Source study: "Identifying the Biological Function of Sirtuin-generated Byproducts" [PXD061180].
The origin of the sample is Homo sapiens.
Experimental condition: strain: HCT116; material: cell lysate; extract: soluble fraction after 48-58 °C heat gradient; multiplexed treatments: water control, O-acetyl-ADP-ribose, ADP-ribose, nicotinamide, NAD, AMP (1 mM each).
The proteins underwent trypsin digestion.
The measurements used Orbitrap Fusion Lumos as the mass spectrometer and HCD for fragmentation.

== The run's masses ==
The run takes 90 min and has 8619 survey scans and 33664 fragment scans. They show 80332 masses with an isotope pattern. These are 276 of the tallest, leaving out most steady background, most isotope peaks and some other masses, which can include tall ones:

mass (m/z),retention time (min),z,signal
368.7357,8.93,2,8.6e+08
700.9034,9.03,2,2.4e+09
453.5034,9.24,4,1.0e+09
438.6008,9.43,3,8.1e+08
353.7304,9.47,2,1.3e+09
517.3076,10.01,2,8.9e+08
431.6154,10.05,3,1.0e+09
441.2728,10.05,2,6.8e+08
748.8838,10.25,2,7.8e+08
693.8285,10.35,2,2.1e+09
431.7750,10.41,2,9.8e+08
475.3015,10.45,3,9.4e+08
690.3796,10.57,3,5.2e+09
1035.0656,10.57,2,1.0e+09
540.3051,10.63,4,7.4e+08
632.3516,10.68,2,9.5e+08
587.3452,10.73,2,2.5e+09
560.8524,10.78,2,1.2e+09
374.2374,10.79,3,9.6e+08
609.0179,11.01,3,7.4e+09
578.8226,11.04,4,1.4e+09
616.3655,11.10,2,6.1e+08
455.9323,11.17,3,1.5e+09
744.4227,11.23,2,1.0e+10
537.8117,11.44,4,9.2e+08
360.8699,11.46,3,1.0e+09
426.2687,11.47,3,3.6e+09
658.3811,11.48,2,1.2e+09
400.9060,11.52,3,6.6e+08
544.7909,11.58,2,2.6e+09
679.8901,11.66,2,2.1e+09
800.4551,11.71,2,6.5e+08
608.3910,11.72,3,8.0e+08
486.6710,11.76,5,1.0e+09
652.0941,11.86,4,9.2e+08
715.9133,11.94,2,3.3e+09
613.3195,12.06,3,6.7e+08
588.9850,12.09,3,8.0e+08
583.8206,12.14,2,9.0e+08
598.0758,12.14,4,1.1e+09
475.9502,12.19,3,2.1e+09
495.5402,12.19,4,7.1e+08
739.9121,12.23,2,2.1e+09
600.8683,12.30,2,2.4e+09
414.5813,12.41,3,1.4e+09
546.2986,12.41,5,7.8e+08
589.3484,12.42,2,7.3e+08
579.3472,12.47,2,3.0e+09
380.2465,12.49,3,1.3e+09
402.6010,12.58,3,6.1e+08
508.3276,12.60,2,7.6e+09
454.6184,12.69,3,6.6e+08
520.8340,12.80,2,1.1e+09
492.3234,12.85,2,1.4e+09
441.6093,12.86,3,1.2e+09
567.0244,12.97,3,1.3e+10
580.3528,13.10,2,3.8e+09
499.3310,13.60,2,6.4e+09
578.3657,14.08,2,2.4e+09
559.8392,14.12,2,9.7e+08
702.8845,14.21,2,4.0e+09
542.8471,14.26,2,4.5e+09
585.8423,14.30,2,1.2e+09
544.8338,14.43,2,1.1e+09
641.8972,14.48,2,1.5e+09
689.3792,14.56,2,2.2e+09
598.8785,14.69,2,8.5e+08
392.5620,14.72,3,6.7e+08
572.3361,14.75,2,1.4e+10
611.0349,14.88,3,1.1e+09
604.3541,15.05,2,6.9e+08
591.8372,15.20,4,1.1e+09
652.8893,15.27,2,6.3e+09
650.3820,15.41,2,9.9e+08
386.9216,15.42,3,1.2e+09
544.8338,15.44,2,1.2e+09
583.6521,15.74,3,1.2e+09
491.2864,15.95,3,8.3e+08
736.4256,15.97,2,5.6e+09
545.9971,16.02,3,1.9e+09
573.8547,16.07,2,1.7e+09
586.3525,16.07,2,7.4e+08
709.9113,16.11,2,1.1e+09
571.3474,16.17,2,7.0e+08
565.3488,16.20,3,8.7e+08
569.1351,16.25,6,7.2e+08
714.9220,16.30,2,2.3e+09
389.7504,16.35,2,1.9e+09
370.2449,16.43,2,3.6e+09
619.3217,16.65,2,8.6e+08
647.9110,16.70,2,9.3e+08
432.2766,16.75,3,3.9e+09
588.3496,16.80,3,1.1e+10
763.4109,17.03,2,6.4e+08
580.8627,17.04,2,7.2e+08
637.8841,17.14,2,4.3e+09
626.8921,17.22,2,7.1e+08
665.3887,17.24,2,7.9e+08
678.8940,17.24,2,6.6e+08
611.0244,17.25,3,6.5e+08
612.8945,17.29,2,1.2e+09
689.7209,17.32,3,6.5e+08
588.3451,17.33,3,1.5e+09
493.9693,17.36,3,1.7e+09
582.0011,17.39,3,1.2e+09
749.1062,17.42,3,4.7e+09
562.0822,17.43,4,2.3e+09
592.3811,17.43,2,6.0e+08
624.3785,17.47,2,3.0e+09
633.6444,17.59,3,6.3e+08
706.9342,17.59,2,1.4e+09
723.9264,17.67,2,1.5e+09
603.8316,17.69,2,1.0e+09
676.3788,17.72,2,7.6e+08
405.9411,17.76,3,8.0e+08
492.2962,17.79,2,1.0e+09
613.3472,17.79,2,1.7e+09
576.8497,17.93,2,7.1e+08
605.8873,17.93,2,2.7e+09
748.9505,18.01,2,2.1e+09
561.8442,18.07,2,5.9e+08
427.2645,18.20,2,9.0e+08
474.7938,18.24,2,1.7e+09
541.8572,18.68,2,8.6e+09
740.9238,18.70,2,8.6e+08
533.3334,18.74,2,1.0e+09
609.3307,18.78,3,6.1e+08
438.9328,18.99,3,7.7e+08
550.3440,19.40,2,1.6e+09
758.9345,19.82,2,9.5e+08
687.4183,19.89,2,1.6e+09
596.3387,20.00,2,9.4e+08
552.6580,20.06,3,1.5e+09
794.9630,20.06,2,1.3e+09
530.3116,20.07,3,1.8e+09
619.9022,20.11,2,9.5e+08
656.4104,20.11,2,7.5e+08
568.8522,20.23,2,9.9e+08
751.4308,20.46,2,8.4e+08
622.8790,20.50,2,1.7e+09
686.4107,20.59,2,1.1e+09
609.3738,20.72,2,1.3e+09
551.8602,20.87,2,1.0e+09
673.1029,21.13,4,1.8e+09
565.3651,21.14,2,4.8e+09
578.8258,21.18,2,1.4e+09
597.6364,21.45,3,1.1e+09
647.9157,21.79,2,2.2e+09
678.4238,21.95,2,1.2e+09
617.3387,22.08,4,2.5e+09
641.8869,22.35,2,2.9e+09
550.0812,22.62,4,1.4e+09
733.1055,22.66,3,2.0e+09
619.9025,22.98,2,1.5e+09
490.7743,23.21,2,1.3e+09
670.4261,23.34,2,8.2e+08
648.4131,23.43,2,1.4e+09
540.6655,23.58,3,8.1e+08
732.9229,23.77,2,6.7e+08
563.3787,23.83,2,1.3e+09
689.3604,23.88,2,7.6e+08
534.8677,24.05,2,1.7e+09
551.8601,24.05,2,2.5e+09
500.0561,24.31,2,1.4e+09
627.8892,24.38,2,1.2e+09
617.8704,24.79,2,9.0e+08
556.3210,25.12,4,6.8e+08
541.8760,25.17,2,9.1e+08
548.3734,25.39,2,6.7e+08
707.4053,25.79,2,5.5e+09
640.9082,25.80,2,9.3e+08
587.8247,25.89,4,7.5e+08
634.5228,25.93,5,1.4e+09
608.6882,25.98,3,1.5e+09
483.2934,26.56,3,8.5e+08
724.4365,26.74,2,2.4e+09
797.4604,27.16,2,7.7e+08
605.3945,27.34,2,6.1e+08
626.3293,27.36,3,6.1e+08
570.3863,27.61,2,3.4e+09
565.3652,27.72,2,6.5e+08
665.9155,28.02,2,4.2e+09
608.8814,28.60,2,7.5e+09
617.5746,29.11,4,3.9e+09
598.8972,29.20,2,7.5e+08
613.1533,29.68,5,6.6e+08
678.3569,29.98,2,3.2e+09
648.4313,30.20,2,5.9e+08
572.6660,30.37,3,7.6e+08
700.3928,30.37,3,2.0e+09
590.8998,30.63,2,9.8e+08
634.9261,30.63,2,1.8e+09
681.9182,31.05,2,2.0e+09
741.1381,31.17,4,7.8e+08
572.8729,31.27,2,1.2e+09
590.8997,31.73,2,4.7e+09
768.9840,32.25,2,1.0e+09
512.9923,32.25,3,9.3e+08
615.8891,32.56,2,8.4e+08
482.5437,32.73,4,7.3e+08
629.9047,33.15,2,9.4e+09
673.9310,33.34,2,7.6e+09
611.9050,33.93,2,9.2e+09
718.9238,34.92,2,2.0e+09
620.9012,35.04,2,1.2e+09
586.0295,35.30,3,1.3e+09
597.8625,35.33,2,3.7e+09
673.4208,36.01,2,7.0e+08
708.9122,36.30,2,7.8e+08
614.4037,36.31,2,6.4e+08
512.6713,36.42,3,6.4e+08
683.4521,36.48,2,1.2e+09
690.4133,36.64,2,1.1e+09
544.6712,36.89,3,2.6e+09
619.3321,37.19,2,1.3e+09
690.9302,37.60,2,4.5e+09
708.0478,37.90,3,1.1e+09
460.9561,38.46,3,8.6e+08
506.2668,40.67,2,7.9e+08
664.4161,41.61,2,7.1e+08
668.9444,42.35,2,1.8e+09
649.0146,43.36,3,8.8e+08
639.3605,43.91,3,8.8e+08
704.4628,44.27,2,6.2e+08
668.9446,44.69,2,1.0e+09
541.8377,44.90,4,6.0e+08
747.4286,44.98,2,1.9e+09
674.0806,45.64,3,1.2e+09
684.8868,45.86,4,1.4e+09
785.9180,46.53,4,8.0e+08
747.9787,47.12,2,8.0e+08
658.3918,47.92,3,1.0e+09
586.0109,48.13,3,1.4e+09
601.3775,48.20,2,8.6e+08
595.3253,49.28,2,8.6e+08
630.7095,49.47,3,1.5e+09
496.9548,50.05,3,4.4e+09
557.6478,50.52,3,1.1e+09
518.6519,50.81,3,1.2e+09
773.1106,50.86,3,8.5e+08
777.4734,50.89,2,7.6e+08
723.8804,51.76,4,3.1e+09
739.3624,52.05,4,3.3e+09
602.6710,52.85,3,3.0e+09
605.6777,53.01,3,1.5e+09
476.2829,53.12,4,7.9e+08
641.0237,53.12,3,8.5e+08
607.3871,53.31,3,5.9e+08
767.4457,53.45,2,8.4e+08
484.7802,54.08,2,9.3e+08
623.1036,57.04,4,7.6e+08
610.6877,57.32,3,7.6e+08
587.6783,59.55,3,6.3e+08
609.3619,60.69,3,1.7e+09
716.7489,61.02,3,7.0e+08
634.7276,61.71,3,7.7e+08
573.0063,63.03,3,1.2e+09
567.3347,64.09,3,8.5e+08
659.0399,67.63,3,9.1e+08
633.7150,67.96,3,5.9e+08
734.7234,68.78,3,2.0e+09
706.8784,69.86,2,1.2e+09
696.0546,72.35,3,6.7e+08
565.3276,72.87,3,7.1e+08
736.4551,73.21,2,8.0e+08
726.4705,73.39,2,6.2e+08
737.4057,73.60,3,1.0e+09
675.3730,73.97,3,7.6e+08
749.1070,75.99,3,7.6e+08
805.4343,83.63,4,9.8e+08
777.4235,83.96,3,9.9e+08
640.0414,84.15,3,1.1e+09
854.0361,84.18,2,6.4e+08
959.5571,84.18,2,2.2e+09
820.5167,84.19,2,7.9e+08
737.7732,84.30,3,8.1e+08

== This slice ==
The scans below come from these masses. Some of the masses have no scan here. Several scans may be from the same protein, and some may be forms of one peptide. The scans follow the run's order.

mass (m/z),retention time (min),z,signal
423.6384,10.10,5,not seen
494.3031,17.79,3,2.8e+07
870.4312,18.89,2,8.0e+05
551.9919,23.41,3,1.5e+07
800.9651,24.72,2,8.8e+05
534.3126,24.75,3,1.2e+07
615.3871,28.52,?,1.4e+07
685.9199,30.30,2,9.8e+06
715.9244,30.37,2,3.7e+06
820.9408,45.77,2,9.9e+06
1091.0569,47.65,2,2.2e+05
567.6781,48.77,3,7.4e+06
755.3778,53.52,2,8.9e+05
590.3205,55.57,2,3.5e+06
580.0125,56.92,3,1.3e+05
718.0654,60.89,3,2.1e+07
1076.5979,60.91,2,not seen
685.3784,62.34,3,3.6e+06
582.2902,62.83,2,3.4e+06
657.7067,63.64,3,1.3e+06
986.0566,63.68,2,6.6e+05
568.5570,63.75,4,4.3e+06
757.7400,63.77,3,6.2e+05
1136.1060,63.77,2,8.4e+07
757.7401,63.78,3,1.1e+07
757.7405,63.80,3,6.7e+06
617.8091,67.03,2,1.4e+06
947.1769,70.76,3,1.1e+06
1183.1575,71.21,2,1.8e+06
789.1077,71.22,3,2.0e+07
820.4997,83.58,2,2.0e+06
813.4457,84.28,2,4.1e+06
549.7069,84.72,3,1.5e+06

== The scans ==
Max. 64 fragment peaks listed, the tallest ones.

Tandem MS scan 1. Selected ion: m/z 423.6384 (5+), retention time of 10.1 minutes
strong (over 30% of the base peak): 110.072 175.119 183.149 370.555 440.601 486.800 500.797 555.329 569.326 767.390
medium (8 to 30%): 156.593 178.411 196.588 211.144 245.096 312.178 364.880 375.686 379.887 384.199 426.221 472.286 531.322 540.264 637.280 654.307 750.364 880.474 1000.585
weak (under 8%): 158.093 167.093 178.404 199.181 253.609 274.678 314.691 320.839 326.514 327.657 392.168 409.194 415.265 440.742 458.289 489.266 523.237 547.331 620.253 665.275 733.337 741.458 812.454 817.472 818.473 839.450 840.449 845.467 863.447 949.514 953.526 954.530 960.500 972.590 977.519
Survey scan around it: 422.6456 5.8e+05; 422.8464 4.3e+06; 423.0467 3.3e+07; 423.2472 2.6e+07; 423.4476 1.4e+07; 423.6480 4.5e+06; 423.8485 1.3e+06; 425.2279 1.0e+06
Fragment matches:
110.072,imm H
569.326,b8++
183.149,PL-CO internal
500.797,b7++
767.390,y6
175.119,y1
654.307,y5
312.178,y2
750.364,y6-NH3
472.286,b6++
211.144,PL internal
637.280,y5-NH3
426.221,y3
540.264,y4
1000.585,b7
880.474,y7
531.322,b2-NH3
379.887,b8+++
384.199,y6++
156.593,y2++
375.686,y6-NH3++
977.519,y8
326.514,y8+++
415.265,b5++
972.590,a7
863.447,y7-NH3
523.237,y4-NH3
409.194,y3-NH3
274.678,b2++
314.691,b3-NH3++
327.657,y5++
440.742,y7++
489.266,y8++
741.458,b4-NH3
158.093,y1-NH3
960.500,y8-NH3
Shortlist:
1. [+304.2071]-SRPLANGHPILNNNHR	99%

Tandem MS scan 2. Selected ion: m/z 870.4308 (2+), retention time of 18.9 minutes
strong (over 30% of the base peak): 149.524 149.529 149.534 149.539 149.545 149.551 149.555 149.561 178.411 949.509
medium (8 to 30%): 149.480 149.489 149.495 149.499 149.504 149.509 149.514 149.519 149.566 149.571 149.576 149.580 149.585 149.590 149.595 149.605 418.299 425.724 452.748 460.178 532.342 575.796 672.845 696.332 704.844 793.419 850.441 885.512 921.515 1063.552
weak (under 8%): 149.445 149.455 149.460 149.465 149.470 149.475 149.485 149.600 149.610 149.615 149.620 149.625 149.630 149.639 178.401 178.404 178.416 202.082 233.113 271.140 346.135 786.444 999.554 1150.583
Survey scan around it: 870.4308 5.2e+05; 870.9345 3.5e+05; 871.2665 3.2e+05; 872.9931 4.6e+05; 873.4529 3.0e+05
Fragment matches:
949.509,b6
1063.552,b7
418.299,b1
850.441,b5
885.512,b6-CH4SO
921.515,a6
532.342,b2
793.419,b4
999.554,b7-CH4SO
233.113,y2
1150.583,b8
786.444,b5-CH4SO
Shortlist:
1. [+304.2071]-INM[+15.9949]NGVNSSNGVVD	90%

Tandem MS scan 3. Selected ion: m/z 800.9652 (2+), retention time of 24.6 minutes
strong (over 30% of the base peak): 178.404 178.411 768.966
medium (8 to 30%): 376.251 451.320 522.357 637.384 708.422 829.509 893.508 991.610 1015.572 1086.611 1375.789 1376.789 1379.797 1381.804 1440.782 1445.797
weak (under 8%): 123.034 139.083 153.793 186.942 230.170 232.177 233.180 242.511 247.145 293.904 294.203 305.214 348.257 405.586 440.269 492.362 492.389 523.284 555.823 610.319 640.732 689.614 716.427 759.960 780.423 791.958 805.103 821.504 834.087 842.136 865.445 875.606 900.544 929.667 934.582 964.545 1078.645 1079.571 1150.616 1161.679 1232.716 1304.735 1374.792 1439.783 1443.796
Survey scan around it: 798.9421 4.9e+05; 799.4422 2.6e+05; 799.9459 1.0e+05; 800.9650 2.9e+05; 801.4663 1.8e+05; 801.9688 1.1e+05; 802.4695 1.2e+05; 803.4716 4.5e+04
Fragment matches:
768.966,parent-CH4SO++
522.357,y2
1015.572,b8-CH4SO
708.422,y4
376.251,b1
893.508,b6
829.509,b6-CH4SO
637.384,y3
1086.611,b9-CH4SO
451.320,y1
991.610,y7
1079.571,b8
780.423,b5
1161.679,y9-CH4SO
716.427,b5-CH4SO
821.504,y5
305.214,whole tag
964.545,b7
1078.645,y8
348.257,a1
523.284,b2
1150.616,b9
934.582,y6
900.544,b7-CH4SO
791.958,parent-H2O++
610.319,b3
Shortlist:
1. [+304.2071]-AM[+15.9949]SGLIADAK[+304.2071]	99%

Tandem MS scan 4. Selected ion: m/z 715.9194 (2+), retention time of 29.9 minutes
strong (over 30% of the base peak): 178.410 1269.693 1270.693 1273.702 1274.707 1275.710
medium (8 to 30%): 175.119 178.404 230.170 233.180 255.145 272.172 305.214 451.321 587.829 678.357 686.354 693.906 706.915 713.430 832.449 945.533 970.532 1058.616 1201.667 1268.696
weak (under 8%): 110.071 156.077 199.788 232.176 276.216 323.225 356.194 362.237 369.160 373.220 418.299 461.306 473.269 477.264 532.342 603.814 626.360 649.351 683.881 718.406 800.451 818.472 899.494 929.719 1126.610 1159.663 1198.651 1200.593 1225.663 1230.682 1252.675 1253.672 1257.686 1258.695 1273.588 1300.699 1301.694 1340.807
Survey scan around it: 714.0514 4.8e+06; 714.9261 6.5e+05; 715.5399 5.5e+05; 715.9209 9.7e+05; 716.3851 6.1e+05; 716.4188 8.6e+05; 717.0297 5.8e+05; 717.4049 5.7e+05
Fragment matches:
832.449,b6
970.532,y9
305.214,whole tag
255.145,y2-NH3
713.430,y6
175.119,y1
272.172,y2
1058.616,b8
945.533,b7
706.915,parent-H2O++
1159.663,b9
461.306,b2
362.237,b1
899.494,y8
532.342,b3
356.194,y3-NH3
718.406,b5
373.220,y3
Shortlist:
1. [+304.2071]-GVAGENLLTPR	99%

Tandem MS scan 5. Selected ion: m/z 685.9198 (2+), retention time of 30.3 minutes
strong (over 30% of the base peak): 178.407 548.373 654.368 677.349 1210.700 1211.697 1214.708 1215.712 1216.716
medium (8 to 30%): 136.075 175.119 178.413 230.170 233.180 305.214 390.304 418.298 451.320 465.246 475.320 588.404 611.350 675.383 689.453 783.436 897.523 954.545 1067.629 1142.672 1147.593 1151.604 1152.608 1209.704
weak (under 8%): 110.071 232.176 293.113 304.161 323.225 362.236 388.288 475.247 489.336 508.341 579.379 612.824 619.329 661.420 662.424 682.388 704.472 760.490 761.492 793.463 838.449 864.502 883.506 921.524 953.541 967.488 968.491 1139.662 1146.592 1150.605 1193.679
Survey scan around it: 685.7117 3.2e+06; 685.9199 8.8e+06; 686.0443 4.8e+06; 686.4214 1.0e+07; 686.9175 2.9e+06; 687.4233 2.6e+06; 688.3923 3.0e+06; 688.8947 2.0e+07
Fragment matches:
451.320,y1
305.214,whole tag
418.298,b1
390.304,a1
508.341,y2
953.541,y7
489.336,b2
579.379,y3
661.420,b4
Shortlist:
1. [+304.2071]-LATAMAGK[+304.2071]	90%
2. [+304.2071]-GLLTAC[+57.0215]K[+304.2071]	5%
Different peptides fit this precursor.

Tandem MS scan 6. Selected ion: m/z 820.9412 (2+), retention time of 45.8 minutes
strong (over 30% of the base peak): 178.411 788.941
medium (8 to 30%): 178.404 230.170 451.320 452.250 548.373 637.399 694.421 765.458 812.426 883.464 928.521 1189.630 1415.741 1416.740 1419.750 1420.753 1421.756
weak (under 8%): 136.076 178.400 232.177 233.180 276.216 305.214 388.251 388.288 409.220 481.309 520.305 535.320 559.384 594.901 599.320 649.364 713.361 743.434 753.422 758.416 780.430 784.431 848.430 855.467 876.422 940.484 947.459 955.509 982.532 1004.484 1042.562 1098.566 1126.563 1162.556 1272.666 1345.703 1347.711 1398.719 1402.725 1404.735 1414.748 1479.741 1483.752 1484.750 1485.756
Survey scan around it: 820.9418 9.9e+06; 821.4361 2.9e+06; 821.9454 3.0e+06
Fragment matches:
788.941,parent-CH4SO++
451.320,y1
694.421,y3
765.458,y4
883.464,b5-CH4SO
812.426,parent-NH3++
928.521,y5
1189.630,y7
637.399,y2
452.250,b1
1126.563,b7-CH4SO
940.484,b6-CH4SO
649.364,b3-CH4SO
305.214,whole tag
1042.562,y6
535.320,b2-CH4SO
713.361,b3
136.076,imm Y
876.422,b4
947.459,b5
1004.484,b6
848.430,a4
599.320,b2
Shortlist:
1. [+304.2071]-M[+15.9949]FNYAGWK[+304.2071]	99%

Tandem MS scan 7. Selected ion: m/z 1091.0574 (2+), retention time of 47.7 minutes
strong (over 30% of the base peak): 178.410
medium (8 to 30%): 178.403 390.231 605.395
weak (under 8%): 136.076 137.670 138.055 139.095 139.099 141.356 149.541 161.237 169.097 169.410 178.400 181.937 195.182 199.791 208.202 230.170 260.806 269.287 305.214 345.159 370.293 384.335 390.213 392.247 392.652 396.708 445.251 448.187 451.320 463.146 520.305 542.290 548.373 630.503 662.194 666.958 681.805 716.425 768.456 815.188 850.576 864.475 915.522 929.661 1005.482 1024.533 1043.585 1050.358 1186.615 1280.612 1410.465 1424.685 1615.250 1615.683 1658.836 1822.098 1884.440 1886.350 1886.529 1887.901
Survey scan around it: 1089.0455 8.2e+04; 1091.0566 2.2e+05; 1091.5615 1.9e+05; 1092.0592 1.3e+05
Fragment matches: nothing assigned
Shortlist: no peptide assigned

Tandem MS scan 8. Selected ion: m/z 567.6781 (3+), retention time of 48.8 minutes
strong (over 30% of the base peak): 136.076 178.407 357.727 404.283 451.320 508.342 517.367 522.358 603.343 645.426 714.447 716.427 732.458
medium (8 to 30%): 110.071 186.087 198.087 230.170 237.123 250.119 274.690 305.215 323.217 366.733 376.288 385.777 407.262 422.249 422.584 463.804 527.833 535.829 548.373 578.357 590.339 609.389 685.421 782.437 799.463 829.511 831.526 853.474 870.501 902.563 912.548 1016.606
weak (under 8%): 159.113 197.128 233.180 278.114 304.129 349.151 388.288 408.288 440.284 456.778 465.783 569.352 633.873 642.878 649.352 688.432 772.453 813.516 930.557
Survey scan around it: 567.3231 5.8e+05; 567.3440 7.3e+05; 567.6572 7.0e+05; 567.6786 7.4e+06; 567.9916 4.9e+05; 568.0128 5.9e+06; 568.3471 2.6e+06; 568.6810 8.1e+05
Fragment matches:
451.320,y1
522.358,y2
714.447,b4-H2O
732.458,b4
404.283,b1
517.367,b2
136.076,imm Y
645.426,b3
685.421,y3
799.463,y4
902.563,b6
831.526,b5
853.474,y5-NH3
305.215,whole tag
870.501,y5
1016.606,b7
250.119,NY-CO internal
376.288,a1
186.087,AN internal
782.437,y4-NH3
813.516,b5-H2O
349.151,ANY internal
278.114,NY internal
Shortlist:
1. [+304.2071]-VIQSVANYAK[+304.2071]	99%

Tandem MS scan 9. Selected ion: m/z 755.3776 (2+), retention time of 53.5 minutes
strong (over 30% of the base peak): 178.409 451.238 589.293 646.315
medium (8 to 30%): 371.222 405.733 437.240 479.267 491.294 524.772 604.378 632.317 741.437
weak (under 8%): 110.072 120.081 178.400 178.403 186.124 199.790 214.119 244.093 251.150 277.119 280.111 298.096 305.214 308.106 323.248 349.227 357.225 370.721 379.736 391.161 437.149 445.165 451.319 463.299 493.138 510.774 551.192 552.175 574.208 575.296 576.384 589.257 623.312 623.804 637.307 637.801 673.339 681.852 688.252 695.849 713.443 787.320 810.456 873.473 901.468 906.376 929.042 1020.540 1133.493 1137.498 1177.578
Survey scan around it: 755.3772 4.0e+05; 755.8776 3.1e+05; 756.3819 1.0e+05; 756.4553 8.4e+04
Fragment matches:
646.315,b7++
589.293,b6++
451.238,b4++
604.378,b2
741.437,b3
491.294,b1
524.772,b5++
110.072,imm H
901.468,b4
280.111,C[+57.0215]F-CO internal
308.106,C[+57.0215]F internal
713.443,a3
695.849,b8++
437.149,C[+57.0215]FE internal
186.124,NV-CO internal
463.299,a1
391.161,FEN internal
576.384,a2
551.192,C[+57.0215]FEN internal
298.096,HC[+57.0215] internal
637.801,b7-NH3++
873.473,a4
277.119,FE internal
1177.578,b6
305.214,whole tag
574.208,HC[+57.0215]FE internal
120.081,imm F
906.376,y7
244.093,EN internal
445.165,HC[+57.0215]F internal
251.150,IH internal
214.119,NV internal
637.307,b7-H2O++
Shortlist:
1. [+304.2071]-WIHC[+57.0215]FENVT	99%

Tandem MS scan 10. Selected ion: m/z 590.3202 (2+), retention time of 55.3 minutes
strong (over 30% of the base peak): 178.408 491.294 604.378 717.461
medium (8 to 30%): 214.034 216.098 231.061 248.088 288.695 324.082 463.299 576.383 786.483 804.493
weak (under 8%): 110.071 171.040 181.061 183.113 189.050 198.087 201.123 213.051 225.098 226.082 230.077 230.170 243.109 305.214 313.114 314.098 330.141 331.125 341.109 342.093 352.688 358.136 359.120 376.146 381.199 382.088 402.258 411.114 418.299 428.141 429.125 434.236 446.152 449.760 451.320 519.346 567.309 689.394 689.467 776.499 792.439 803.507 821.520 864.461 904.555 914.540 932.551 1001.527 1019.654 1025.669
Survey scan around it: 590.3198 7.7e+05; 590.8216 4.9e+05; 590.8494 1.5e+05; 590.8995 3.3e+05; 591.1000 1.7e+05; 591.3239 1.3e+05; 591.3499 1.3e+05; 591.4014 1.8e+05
Fragment matches:
604.378,b2
491.294,b1
717.461,b3
248.088,y2
216.098,SQ internal
804.493,b4
463.299,a1
231.061,y2-NH3
786.483,b4-H2O
576.383,a2
305.214,whole tag
446.152,y4-NH3
689.467,a3
359.120,y3-NH3
358.136,y3-H2O
932.551,b5
914.540,b5-H2O
776.499,a4
198.087,SQ-H2O internal
904.555,a5
201.123,LS internal
376.146,y3
230.077,y2-H2O
330.141,SQN internal
243.109,QN internal
183.113,LS-H2O internal
Shortlist:
1. [+304.2071]-WILSQND	99%

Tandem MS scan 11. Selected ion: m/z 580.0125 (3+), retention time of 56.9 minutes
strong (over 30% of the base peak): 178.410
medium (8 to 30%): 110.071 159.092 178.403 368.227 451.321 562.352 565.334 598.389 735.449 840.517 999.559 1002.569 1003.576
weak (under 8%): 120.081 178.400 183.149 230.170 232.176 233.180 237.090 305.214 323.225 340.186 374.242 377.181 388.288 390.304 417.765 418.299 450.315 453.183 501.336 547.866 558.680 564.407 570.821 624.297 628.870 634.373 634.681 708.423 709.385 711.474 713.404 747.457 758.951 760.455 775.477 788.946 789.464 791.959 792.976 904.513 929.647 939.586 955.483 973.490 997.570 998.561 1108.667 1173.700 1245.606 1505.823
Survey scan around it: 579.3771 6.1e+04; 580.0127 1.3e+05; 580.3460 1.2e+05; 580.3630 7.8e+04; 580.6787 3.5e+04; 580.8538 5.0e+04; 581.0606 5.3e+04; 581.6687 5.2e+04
Fragment matches:
451.321,y1
598.389,y2
110.071,imm H
368.227,y3++
735.449,y3
565.334,b2
840.517,b5-CH4SO
1003.576,b6
418.299,b1
501.336,b2-CH4SO
120.081,imm F
305.214,whole tag
904.513,b5
558.680,parent-CH4SO+++
939.586,b6-CH4SO
390.304,a1
570.821,b7++
340.186,PIE internal
1173.700,y7
417.765,y4++
775.477,b4
711.474,b4-CH4SO
Shortlist:
1. [+304.2071]-IM[+15.9949]PIEVHFK[+304.2071]	99%

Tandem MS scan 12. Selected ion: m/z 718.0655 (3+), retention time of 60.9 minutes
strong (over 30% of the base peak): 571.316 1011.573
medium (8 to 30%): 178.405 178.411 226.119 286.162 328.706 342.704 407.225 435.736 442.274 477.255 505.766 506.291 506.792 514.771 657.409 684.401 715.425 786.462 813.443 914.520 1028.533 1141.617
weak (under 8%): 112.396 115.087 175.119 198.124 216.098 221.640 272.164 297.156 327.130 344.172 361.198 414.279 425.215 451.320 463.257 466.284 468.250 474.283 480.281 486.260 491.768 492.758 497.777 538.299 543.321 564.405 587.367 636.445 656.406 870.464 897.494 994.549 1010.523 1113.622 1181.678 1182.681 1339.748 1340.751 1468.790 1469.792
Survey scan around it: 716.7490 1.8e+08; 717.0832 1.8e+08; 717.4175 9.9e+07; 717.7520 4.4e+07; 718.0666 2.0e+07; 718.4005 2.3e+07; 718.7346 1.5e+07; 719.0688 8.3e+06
Fragment matches:
1011.573,y8
571.316,b2
477.255,b6-H2O++
505.766,b7-H2O++
786.462,y6
286.162,b2++
514.771,b7++
407.225,b4++
684.401,b3
442.274,b1
1028.533,b7
914.520,y7
435.736,b5++
342.704,b3++
226.119,PQ internal
506.792,y8++ isotope
506.291,y8++
813.443,b4
1141.617,b8
715.425,y5
1182.681,y10 isotope
1181.678,y10
656.406,a3
543.321,a2
175.119,y1
1340.751,y12 isotope
587.367,y4
1113.622,a8
221.640,b1++
361.198,y2
897.494,y7-NH3
474.283,y3
297.156,PQA internal
425.215,PQAQ internal
1010.523,b7-H2O
497.777,y8-NH3++
1339.748,y12
538.299,PQAQL internal
1469.792,y13 isotope
994.549,y8-NH3
870.464,b5
198.124,PQ-CO internal
486.260,b6++
414.279,a1
216.098,GTG internal
344.172,y2-NH3
1468.790,y13
Shortlist:
1. [+304.2071]-HEIEGTGLPQAQLLWR	99%

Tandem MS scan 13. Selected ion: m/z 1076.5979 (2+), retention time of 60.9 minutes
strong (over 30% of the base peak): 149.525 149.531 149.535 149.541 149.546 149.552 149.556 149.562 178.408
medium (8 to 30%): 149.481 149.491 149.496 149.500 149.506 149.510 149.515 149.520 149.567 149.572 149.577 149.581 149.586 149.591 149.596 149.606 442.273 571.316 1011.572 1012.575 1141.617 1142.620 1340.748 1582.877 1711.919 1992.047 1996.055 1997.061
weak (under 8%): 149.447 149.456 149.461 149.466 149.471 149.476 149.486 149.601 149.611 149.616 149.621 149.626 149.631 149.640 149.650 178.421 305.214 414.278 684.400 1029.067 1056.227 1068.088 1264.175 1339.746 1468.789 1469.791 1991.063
The same neutral mass as scan 12, at another charge and at about the same time. Shared peaks include that scan's b1, b2, b3, b8, y8, y12 and y13.
Fragment matches:
442.273,b1
571.316,b2
1012.575,y8 isotope
1011.572,y8
1142.620,b8 isotope
1141.617,b8
1469.791,y13 isotope
1339.746,y12
1468.789,y13
305.214,whole tag
1068.088,parent-NH3++
414.278,a1
684.400,b3
Shortlist:
1. [+304.2071]-HEIEGTGLPQAQLLWR	90%

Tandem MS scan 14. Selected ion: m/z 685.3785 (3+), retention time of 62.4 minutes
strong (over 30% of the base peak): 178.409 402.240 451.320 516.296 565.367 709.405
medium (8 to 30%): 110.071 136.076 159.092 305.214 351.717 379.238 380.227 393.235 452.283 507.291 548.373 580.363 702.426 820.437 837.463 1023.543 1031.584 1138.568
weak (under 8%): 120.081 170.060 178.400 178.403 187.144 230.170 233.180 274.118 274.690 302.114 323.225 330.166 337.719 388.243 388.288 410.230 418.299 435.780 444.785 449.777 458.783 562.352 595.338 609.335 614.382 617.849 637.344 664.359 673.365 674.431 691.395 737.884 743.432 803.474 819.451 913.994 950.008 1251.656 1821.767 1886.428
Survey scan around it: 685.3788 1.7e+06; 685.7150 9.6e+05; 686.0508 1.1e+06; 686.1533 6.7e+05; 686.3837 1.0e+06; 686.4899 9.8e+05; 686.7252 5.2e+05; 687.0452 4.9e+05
Fragment matches:
516.296,b6++
565.367,b2
451.320,y1
709.405,y3
402.240,b4++
351.717,b3++
393.235,b4-H2O++
110.071,imm H
580.363,y2
507.291,b6-H2O++
837.463,y4
1031.584,b6
702.426,b3
452.283,b1
1138.568,y6
159.092,imm W
1023.543,y5
820.437,y4-NH3
305.214,whole tag
803.474,b4
673.365,b8++
1251.656,y7
691.395,y3-H2O
120.081,imm F
609.335,b7++
674.431,a3
410.230,y4-H2O++
449.777,b5-H2O++
458.783,b5++
274.118,DW-CO internal
819.451,y4-H2O
664.359,b8-H2O++
330.166,TLD internal
562.352,y2-H2O
302.114,DW internal
737.884,b9++
Shortlist:
1. [+304.2071]-FLHTLDWQEEK[+304.2071]	99%

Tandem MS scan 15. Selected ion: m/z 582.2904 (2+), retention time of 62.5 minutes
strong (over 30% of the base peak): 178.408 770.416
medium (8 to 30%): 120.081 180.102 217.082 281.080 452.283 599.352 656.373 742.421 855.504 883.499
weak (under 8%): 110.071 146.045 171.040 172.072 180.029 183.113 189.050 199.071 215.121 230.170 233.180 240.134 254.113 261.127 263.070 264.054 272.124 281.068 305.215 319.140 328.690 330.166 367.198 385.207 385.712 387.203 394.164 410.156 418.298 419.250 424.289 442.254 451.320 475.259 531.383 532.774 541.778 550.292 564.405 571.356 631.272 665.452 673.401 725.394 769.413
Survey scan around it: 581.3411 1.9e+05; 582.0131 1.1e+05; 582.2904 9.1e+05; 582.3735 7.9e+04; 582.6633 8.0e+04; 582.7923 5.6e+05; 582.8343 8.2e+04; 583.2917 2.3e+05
Fragment matches:
770.416,b4
452.283,b1
281.080,y2
656.373,b3
217.082,y2-CH4SO
599.352,b2
883.499,b5
742.421,a4
120.081,imm F
855.504,a5
330.166,y3-CH4SO
424.289,a1
550.292,parent-CH4SO++
305.215,whole tag
172.072,GN internal
263.070,y2-H2O
261.127,LM[+15.9949] internal
571.356,a2
394.164,y3
319.140,FGN internal
Shortlist:
1. [+304.2071]-FFGNLM[+15.9949]D	98%

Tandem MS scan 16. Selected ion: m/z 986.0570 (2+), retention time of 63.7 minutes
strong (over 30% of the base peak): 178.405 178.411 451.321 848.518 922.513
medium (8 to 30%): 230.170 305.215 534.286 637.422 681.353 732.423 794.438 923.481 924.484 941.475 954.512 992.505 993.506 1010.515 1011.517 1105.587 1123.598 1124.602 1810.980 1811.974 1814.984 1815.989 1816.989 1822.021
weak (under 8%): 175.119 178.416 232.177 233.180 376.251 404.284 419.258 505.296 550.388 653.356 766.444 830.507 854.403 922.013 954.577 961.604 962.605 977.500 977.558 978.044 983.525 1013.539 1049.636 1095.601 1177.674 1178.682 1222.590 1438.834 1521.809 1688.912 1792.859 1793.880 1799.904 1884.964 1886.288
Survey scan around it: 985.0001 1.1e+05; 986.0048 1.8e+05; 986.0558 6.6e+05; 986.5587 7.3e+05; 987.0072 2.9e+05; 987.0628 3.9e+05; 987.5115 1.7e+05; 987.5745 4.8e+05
Fragment matches:
848.518,y5
451.321,y1
534.286,b2
1124.602,b7 isotope
1011.517,b6 isotope
1010.515,b6
924.484,b5 isotope
1105.587,b7-H2O
1123.598,b7
923.481,b5
794.438,b4
993.506,b6-H2O isotope
681.353,b3
992.505,b6-H2O
637.422,y3
305.215,whole tag
419.258,b1
550.388,y2
961.604,y6
1095.601,a7
1177.674,y8
766.444,a4
653.356,a3
830.507,y5-H2O
Shortlist:
1. [+304.2071]-NDFIESLPNSVK[+304.2071]	99%

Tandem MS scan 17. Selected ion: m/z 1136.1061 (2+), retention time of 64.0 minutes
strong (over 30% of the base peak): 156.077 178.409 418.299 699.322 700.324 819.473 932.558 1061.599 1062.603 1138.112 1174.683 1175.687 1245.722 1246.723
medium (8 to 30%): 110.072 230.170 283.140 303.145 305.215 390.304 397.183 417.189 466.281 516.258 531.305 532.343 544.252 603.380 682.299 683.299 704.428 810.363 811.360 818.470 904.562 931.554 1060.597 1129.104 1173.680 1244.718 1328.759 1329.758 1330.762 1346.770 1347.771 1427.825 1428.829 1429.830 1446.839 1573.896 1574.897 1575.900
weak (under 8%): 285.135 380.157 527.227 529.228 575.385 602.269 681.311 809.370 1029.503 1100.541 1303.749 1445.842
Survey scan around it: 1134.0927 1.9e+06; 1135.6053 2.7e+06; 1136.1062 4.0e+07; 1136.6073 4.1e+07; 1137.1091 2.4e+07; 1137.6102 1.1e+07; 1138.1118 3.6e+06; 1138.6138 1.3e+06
Fragment matches:
699.322,y6
156.077,y1
418.299,b1
818.470,b5
1060.597,b7
303.145,y2
931.554,b6
544.252,PGQNF internal
603.380,b3
532.343,b2
417.189,y3
397.183,PGQN internal
110.072,imm H
283.140,QPG internal
704.428,b4
1173.680,b8
305.215,whole tag
390.304,a1
1244.718,b9
682.299,y6-NH3
602.269,y5
285.135,y2-H2O
575.385,a3
Shortlist:
1. [+304.2071]-LNATNIELATVQPGQNFH	99%

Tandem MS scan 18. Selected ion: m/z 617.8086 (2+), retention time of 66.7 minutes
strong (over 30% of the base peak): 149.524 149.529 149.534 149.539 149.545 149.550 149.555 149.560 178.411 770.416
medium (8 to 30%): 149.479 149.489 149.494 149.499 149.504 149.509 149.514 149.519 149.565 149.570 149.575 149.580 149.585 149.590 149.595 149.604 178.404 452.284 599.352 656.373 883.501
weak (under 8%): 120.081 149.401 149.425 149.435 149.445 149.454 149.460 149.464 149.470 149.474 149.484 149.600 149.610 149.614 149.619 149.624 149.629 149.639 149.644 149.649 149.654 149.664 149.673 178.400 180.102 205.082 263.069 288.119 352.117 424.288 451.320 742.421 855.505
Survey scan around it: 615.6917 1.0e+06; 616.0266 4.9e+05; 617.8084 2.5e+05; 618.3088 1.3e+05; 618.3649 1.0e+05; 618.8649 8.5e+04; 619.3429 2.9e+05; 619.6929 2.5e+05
Relative to scan 15, this peptide measures about 71.04 Da heavier. Shared peaks include scan 15's b1, b2, b3, b4 and b5. Shifted by that mass: that scan's y2 to 352.117 (y3 here).
Fragment matches:
770.416,b4
452.284,b1
656.373,b3
883.501,b5
599.352,b2
742.421,a4
120.081,imm F
352.117,y3
205.082,y2
288.119,y3-CH4SO
855.505,a5
424.288,a1
Shortlist:
1. [+304.2071]-FFGNLM[+15.9949]DA	99%

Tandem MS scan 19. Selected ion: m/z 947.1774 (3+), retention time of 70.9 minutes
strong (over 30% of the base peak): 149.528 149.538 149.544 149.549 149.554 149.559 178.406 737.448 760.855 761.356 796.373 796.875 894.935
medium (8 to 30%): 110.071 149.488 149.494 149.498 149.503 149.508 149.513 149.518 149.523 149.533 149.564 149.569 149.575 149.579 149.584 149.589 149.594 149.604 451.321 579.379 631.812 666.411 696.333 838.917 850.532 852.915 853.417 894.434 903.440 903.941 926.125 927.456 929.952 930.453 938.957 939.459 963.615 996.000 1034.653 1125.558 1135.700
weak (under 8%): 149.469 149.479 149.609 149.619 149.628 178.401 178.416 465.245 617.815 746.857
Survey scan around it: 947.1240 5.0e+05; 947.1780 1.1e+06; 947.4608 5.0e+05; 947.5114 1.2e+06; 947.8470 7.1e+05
Fragment matches:
796.875,b11++ isotope
796.373,b11++
737.448,y4
894.935,b13-H2O++ isotope
761.356,b10++ isotope
760.855,b10++
666.411,y3
853.417,b12++ isotope
930.453,b14-H2O++ isotope
939.459,b14++ isotope
894.434,b13-H2O++
850.532,y5
852.915,b12++
451.321,y1
929.952,b14-H2O++
696.333,b9++
1135.700,y8
963.615,y6
903.941,b13++ isotope
110.071,imm H
938.957,b14++
631.812,b8++
579.379,y2
1034.653,y7
927.456,b5
1125.558,b7
903.440,b13++
Shortlist:
1. [+304.2071]-EYC[+57.0215]LGPTHEEAITALIASQK[+304.2071]	99%

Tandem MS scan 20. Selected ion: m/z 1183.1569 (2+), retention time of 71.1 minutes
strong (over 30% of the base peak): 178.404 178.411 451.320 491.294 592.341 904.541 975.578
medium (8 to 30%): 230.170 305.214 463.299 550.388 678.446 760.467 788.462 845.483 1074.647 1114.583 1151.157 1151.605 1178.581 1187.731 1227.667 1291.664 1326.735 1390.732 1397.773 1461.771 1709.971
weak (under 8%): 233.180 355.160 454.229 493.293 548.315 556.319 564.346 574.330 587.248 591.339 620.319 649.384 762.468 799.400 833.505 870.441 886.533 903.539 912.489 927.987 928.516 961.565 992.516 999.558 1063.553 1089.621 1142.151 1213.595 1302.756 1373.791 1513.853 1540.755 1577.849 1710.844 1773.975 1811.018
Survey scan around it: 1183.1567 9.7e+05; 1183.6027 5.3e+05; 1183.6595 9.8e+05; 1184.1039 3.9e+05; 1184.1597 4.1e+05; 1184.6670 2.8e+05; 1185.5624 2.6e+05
Fragment matches:
904.541,y5
975.578,y6
592.341,b2
491.294,b1
451.320,y1
1151.157,parent-CH4SO++
788.462,b4
1390.732,b10
1397.773,b11-CH4SO
1326.735,b10-CH4SO
550.388,y2
678.446,y3
1461.771,b11
1187.731,y8
1178.581,b8
1114.583,b8-CH4SO
463.299,a1
1074.647,y7
305.214,whole tag
1227.667,b9-CH4SO
1709.971,y14-CH4SO
845.483,b5
760.467,a4
1291.664,b9
1373.791,y10
1302.756,y9
564.346,a2
1513.853,y12-CH4SO
1773.975,y14
992.516,b6
928.516,b6-CH4SO
1063.553,b7
574.330,b2-H2O
355.160,PEQ internal
1811.018,y15-CH4SO
1577.849,y12
587.248,PVGM[+15.9949]AD internal
886.533,y5-H2O
999.558,b7-CH4SO
454.229,PEQV internal
Shortlist:
1. [+304.2071]-WTPVGM[+15.9949]ADLVAPEQVK[+304.2071]	99%

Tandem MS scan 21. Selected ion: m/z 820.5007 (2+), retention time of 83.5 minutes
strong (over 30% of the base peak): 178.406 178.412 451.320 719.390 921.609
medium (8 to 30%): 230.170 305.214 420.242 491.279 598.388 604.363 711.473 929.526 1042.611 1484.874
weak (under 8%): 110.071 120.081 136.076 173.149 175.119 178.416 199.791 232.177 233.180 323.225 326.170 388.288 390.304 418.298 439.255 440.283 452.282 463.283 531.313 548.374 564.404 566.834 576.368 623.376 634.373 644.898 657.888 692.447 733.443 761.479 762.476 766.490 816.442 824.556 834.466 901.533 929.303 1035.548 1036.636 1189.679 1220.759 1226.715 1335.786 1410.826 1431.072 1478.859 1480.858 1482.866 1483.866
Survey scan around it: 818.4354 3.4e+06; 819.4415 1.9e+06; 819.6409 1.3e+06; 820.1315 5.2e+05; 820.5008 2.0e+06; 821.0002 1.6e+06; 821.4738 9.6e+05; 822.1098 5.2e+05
Fragment matches:
719.390,b4
921.609,y5
451.320,y1
420.242,b1
598.388,y2
929.526,b6
491.279,b2
604.363,b3
1042.611,b7
711.473,y3
305.214,whole tag
1036.636,y6
120.081,imm F
1189.679,b8
1220.759,y8
824.556,y4
816.442,b5
576.368,a3
901.533,a6
439.255,IDPL internal
463.283,a2
326.170,IDP internal
Shortlist:
1. [+304.2071]-DAIDPLLFK[+304.2071]	99%

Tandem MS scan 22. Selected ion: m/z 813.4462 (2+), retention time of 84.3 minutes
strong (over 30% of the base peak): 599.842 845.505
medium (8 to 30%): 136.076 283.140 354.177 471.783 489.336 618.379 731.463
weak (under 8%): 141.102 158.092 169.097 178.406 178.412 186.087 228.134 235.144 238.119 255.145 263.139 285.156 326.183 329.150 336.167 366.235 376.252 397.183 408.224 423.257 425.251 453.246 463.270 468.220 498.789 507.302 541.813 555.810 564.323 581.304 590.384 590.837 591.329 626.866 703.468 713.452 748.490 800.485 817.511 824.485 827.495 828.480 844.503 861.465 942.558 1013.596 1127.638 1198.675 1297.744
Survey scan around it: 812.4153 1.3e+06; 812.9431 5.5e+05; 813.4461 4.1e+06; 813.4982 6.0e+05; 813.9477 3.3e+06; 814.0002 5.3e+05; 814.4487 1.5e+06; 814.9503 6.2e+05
Fragment matches:
845.505,b5
283.140,NPA internal
618.379,b3
731.463,b4
354.177,PANA internal
136.076,imm Y
489.336,b2
329.150,y2
817.511,a5
376.252,b1
1013.596,b7
827.495,b5-H2O
828.480,b5-NH3
1198.675,b9
169.097,PA internal
228.134,LN internal
235.144,VY-CO internal
1127.638,b8
186.087,AN internal
285.156,NAV internal
141.102,PA-CO internal
397.183,NPAN internal
703.468,a4
453.246,PANAV internal
263.139,VY internal
942.558,b6
590.384,a3
713.452,b4-H2O
158.092,AN-CO internal
1297.744,b10
Shortlist:
1. [+304.2071]-AIELNPANAVYF	99%

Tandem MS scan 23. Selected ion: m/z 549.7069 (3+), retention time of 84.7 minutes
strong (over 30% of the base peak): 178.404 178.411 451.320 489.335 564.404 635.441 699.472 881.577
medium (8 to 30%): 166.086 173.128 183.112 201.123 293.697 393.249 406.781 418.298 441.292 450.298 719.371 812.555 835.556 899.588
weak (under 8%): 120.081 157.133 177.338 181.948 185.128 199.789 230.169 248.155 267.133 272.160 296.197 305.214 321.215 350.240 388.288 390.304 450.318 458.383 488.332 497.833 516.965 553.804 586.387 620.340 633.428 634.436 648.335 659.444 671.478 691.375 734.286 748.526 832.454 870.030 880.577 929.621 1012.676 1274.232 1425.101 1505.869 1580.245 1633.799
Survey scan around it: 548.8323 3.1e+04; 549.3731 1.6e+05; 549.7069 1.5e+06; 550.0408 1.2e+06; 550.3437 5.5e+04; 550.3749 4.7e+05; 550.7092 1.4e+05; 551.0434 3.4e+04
Fragment matches:
699.472,b4
489.335,b2
451.320,y1
564.404,y2
635.441,y3
881.577,b6-H2O
899.588,b6
418.298,b1
812.555,b5
183.112,IS-H2O internal
201.123,IS internal
173.128,IS-CO internal
835.556,y5
748.526,y4
671.478,a4
157.133,IA-CO internal
586.387,b3
185.128,IA internal
272.160,SIA internal
390.304,a1
305.214,whole tag
1012.676,b7
Shortlist:
1. [+304.2071]-LAPLISIALK[+304.2071]	99%

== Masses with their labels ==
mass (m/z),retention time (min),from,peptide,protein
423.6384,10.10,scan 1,[+304.2071]-SRPLANGHPILNNNHR,CERS2
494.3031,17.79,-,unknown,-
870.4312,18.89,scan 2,[+304.2071]-INM[+15.9949]NGVNSSNGVVD,UBE2V1
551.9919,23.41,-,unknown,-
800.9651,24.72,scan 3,[+304.2071]-AM[+15.9949]SGLIADAK[+304.2071],PSMA5
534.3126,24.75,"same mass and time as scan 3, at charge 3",[+304.2071]-AM[+15.9949]SGLIADAK[+304.2071],PSMA5
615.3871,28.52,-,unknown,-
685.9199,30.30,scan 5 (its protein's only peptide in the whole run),[+304.2071]-LATAMAGK[+304.2071],SDAD1 (rests on one peptide)
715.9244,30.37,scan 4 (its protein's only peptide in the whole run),[+304.2071]-GVAGENLLTPR,ABHD3 (rests on one peptide)
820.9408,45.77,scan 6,[+304.2071]-M[+15.9949]FNYAGWK[+304.2071],CERS2
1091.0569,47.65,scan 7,unknown,-
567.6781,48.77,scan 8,[+304.2071]-VIQSVANYAK[+304.2071],GAK
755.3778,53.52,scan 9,[+304.2071]-WIHC[+57.0215]FENVT,GNAQ (or a close relative)
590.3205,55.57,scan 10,[+304.2071]-WILSQND,GALNT3
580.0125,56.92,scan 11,[+304.2071]-IM[+15.9949]PIEVHFK[+304.2071],MLLT1
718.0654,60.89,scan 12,[+304.2071]-HEIEGTGLPQAQLLWR,NIBAN2
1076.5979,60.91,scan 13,[+304.2071]-HEIEGTGLPQAQLLWR,NIBAN2
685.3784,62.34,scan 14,[+304.2071]-FLHTLDWQEEK[+304.2071],GAK
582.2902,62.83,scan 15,[+304.2071]-FFGNLM[+15.9949]D,PGM1
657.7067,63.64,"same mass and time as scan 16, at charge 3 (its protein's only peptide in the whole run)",[+304.2071]-NDFIESLPNSVK[+304.2071],NAP1L5 (rests on one peptide)
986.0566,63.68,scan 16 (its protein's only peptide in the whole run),[+304.2071]-NDFIESLPNSVK[+304.2071],NAP1L5 (rests on one peptide)
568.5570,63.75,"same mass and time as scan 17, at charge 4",[+304.2071]-LNATNIELATVQPGQNFH,PSMA5
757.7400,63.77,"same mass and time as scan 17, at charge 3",[+304.2071]-LNATNIELATVQPGQNFH,PSMA5
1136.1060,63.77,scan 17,[+304.2071]-LNATNIELATVQPGQNFH,PSMA5
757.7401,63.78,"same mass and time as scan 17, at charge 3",[+304.2071]-LNATNIELATVQPGQNFH,PSMA5
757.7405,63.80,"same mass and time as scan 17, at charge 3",[+304.2071]-LNATNIELATVQPGQNFH,PSMA5
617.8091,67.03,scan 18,[+304.2071]-FFGNLM[+15.9949]DA,PGM1
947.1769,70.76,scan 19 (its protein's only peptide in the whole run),[+304.2071]-EYC[+57.0215]LGPTHEEAITALIASQK[+304.2071],PARS2 (rests on one peptide)
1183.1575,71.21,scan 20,[+304.2071]-WTPVGM[+15.9949]ADLVAPEQVK[+304.2071],GAK
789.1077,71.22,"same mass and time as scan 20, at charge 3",[+304.2071]-WTPVGM[+15.9949]ADLVAPEQVK[+304.2071],GAK
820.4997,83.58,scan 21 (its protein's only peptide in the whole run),[+304.2071]-DAIDPLLFK[+304.2071],BAZ1A (rests on one peptide)
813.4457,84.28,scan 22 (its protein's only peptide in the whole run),[+304.2071]-AIELNPANAVYF,SGTA (rests on one peptide)
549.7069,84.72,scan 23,[+304.2071]-LAPLISIALK[+304.2071],PGM1

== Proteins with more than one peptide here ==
- Scans 1 and 6: 2 peptides of Ceramide synthase 2 (CERS2, Q96G23). These scans cover residues 251-258 and 362-377 of its 380 residues.
- Scans 3 and 17: 2 peptides of Proteasome subunit alpha type-5 (PSMA5, P28066). These scans cover residues 77-86 and 210-227 of its 241 residues.
- Scans 8, 14 and 20: 3 peptides of Cyclin-G-associated kinase (GAK, O14976). These scans cover residues 396-405, 791-801 and 1249-1264 of its 1311 residues.
- Scans 15, 18 and 23: 3 peptides of Phosphoglucomutase-1 (PGM1, P36871). These scans cover residues 361-368 and 536-545 of its 562 residues.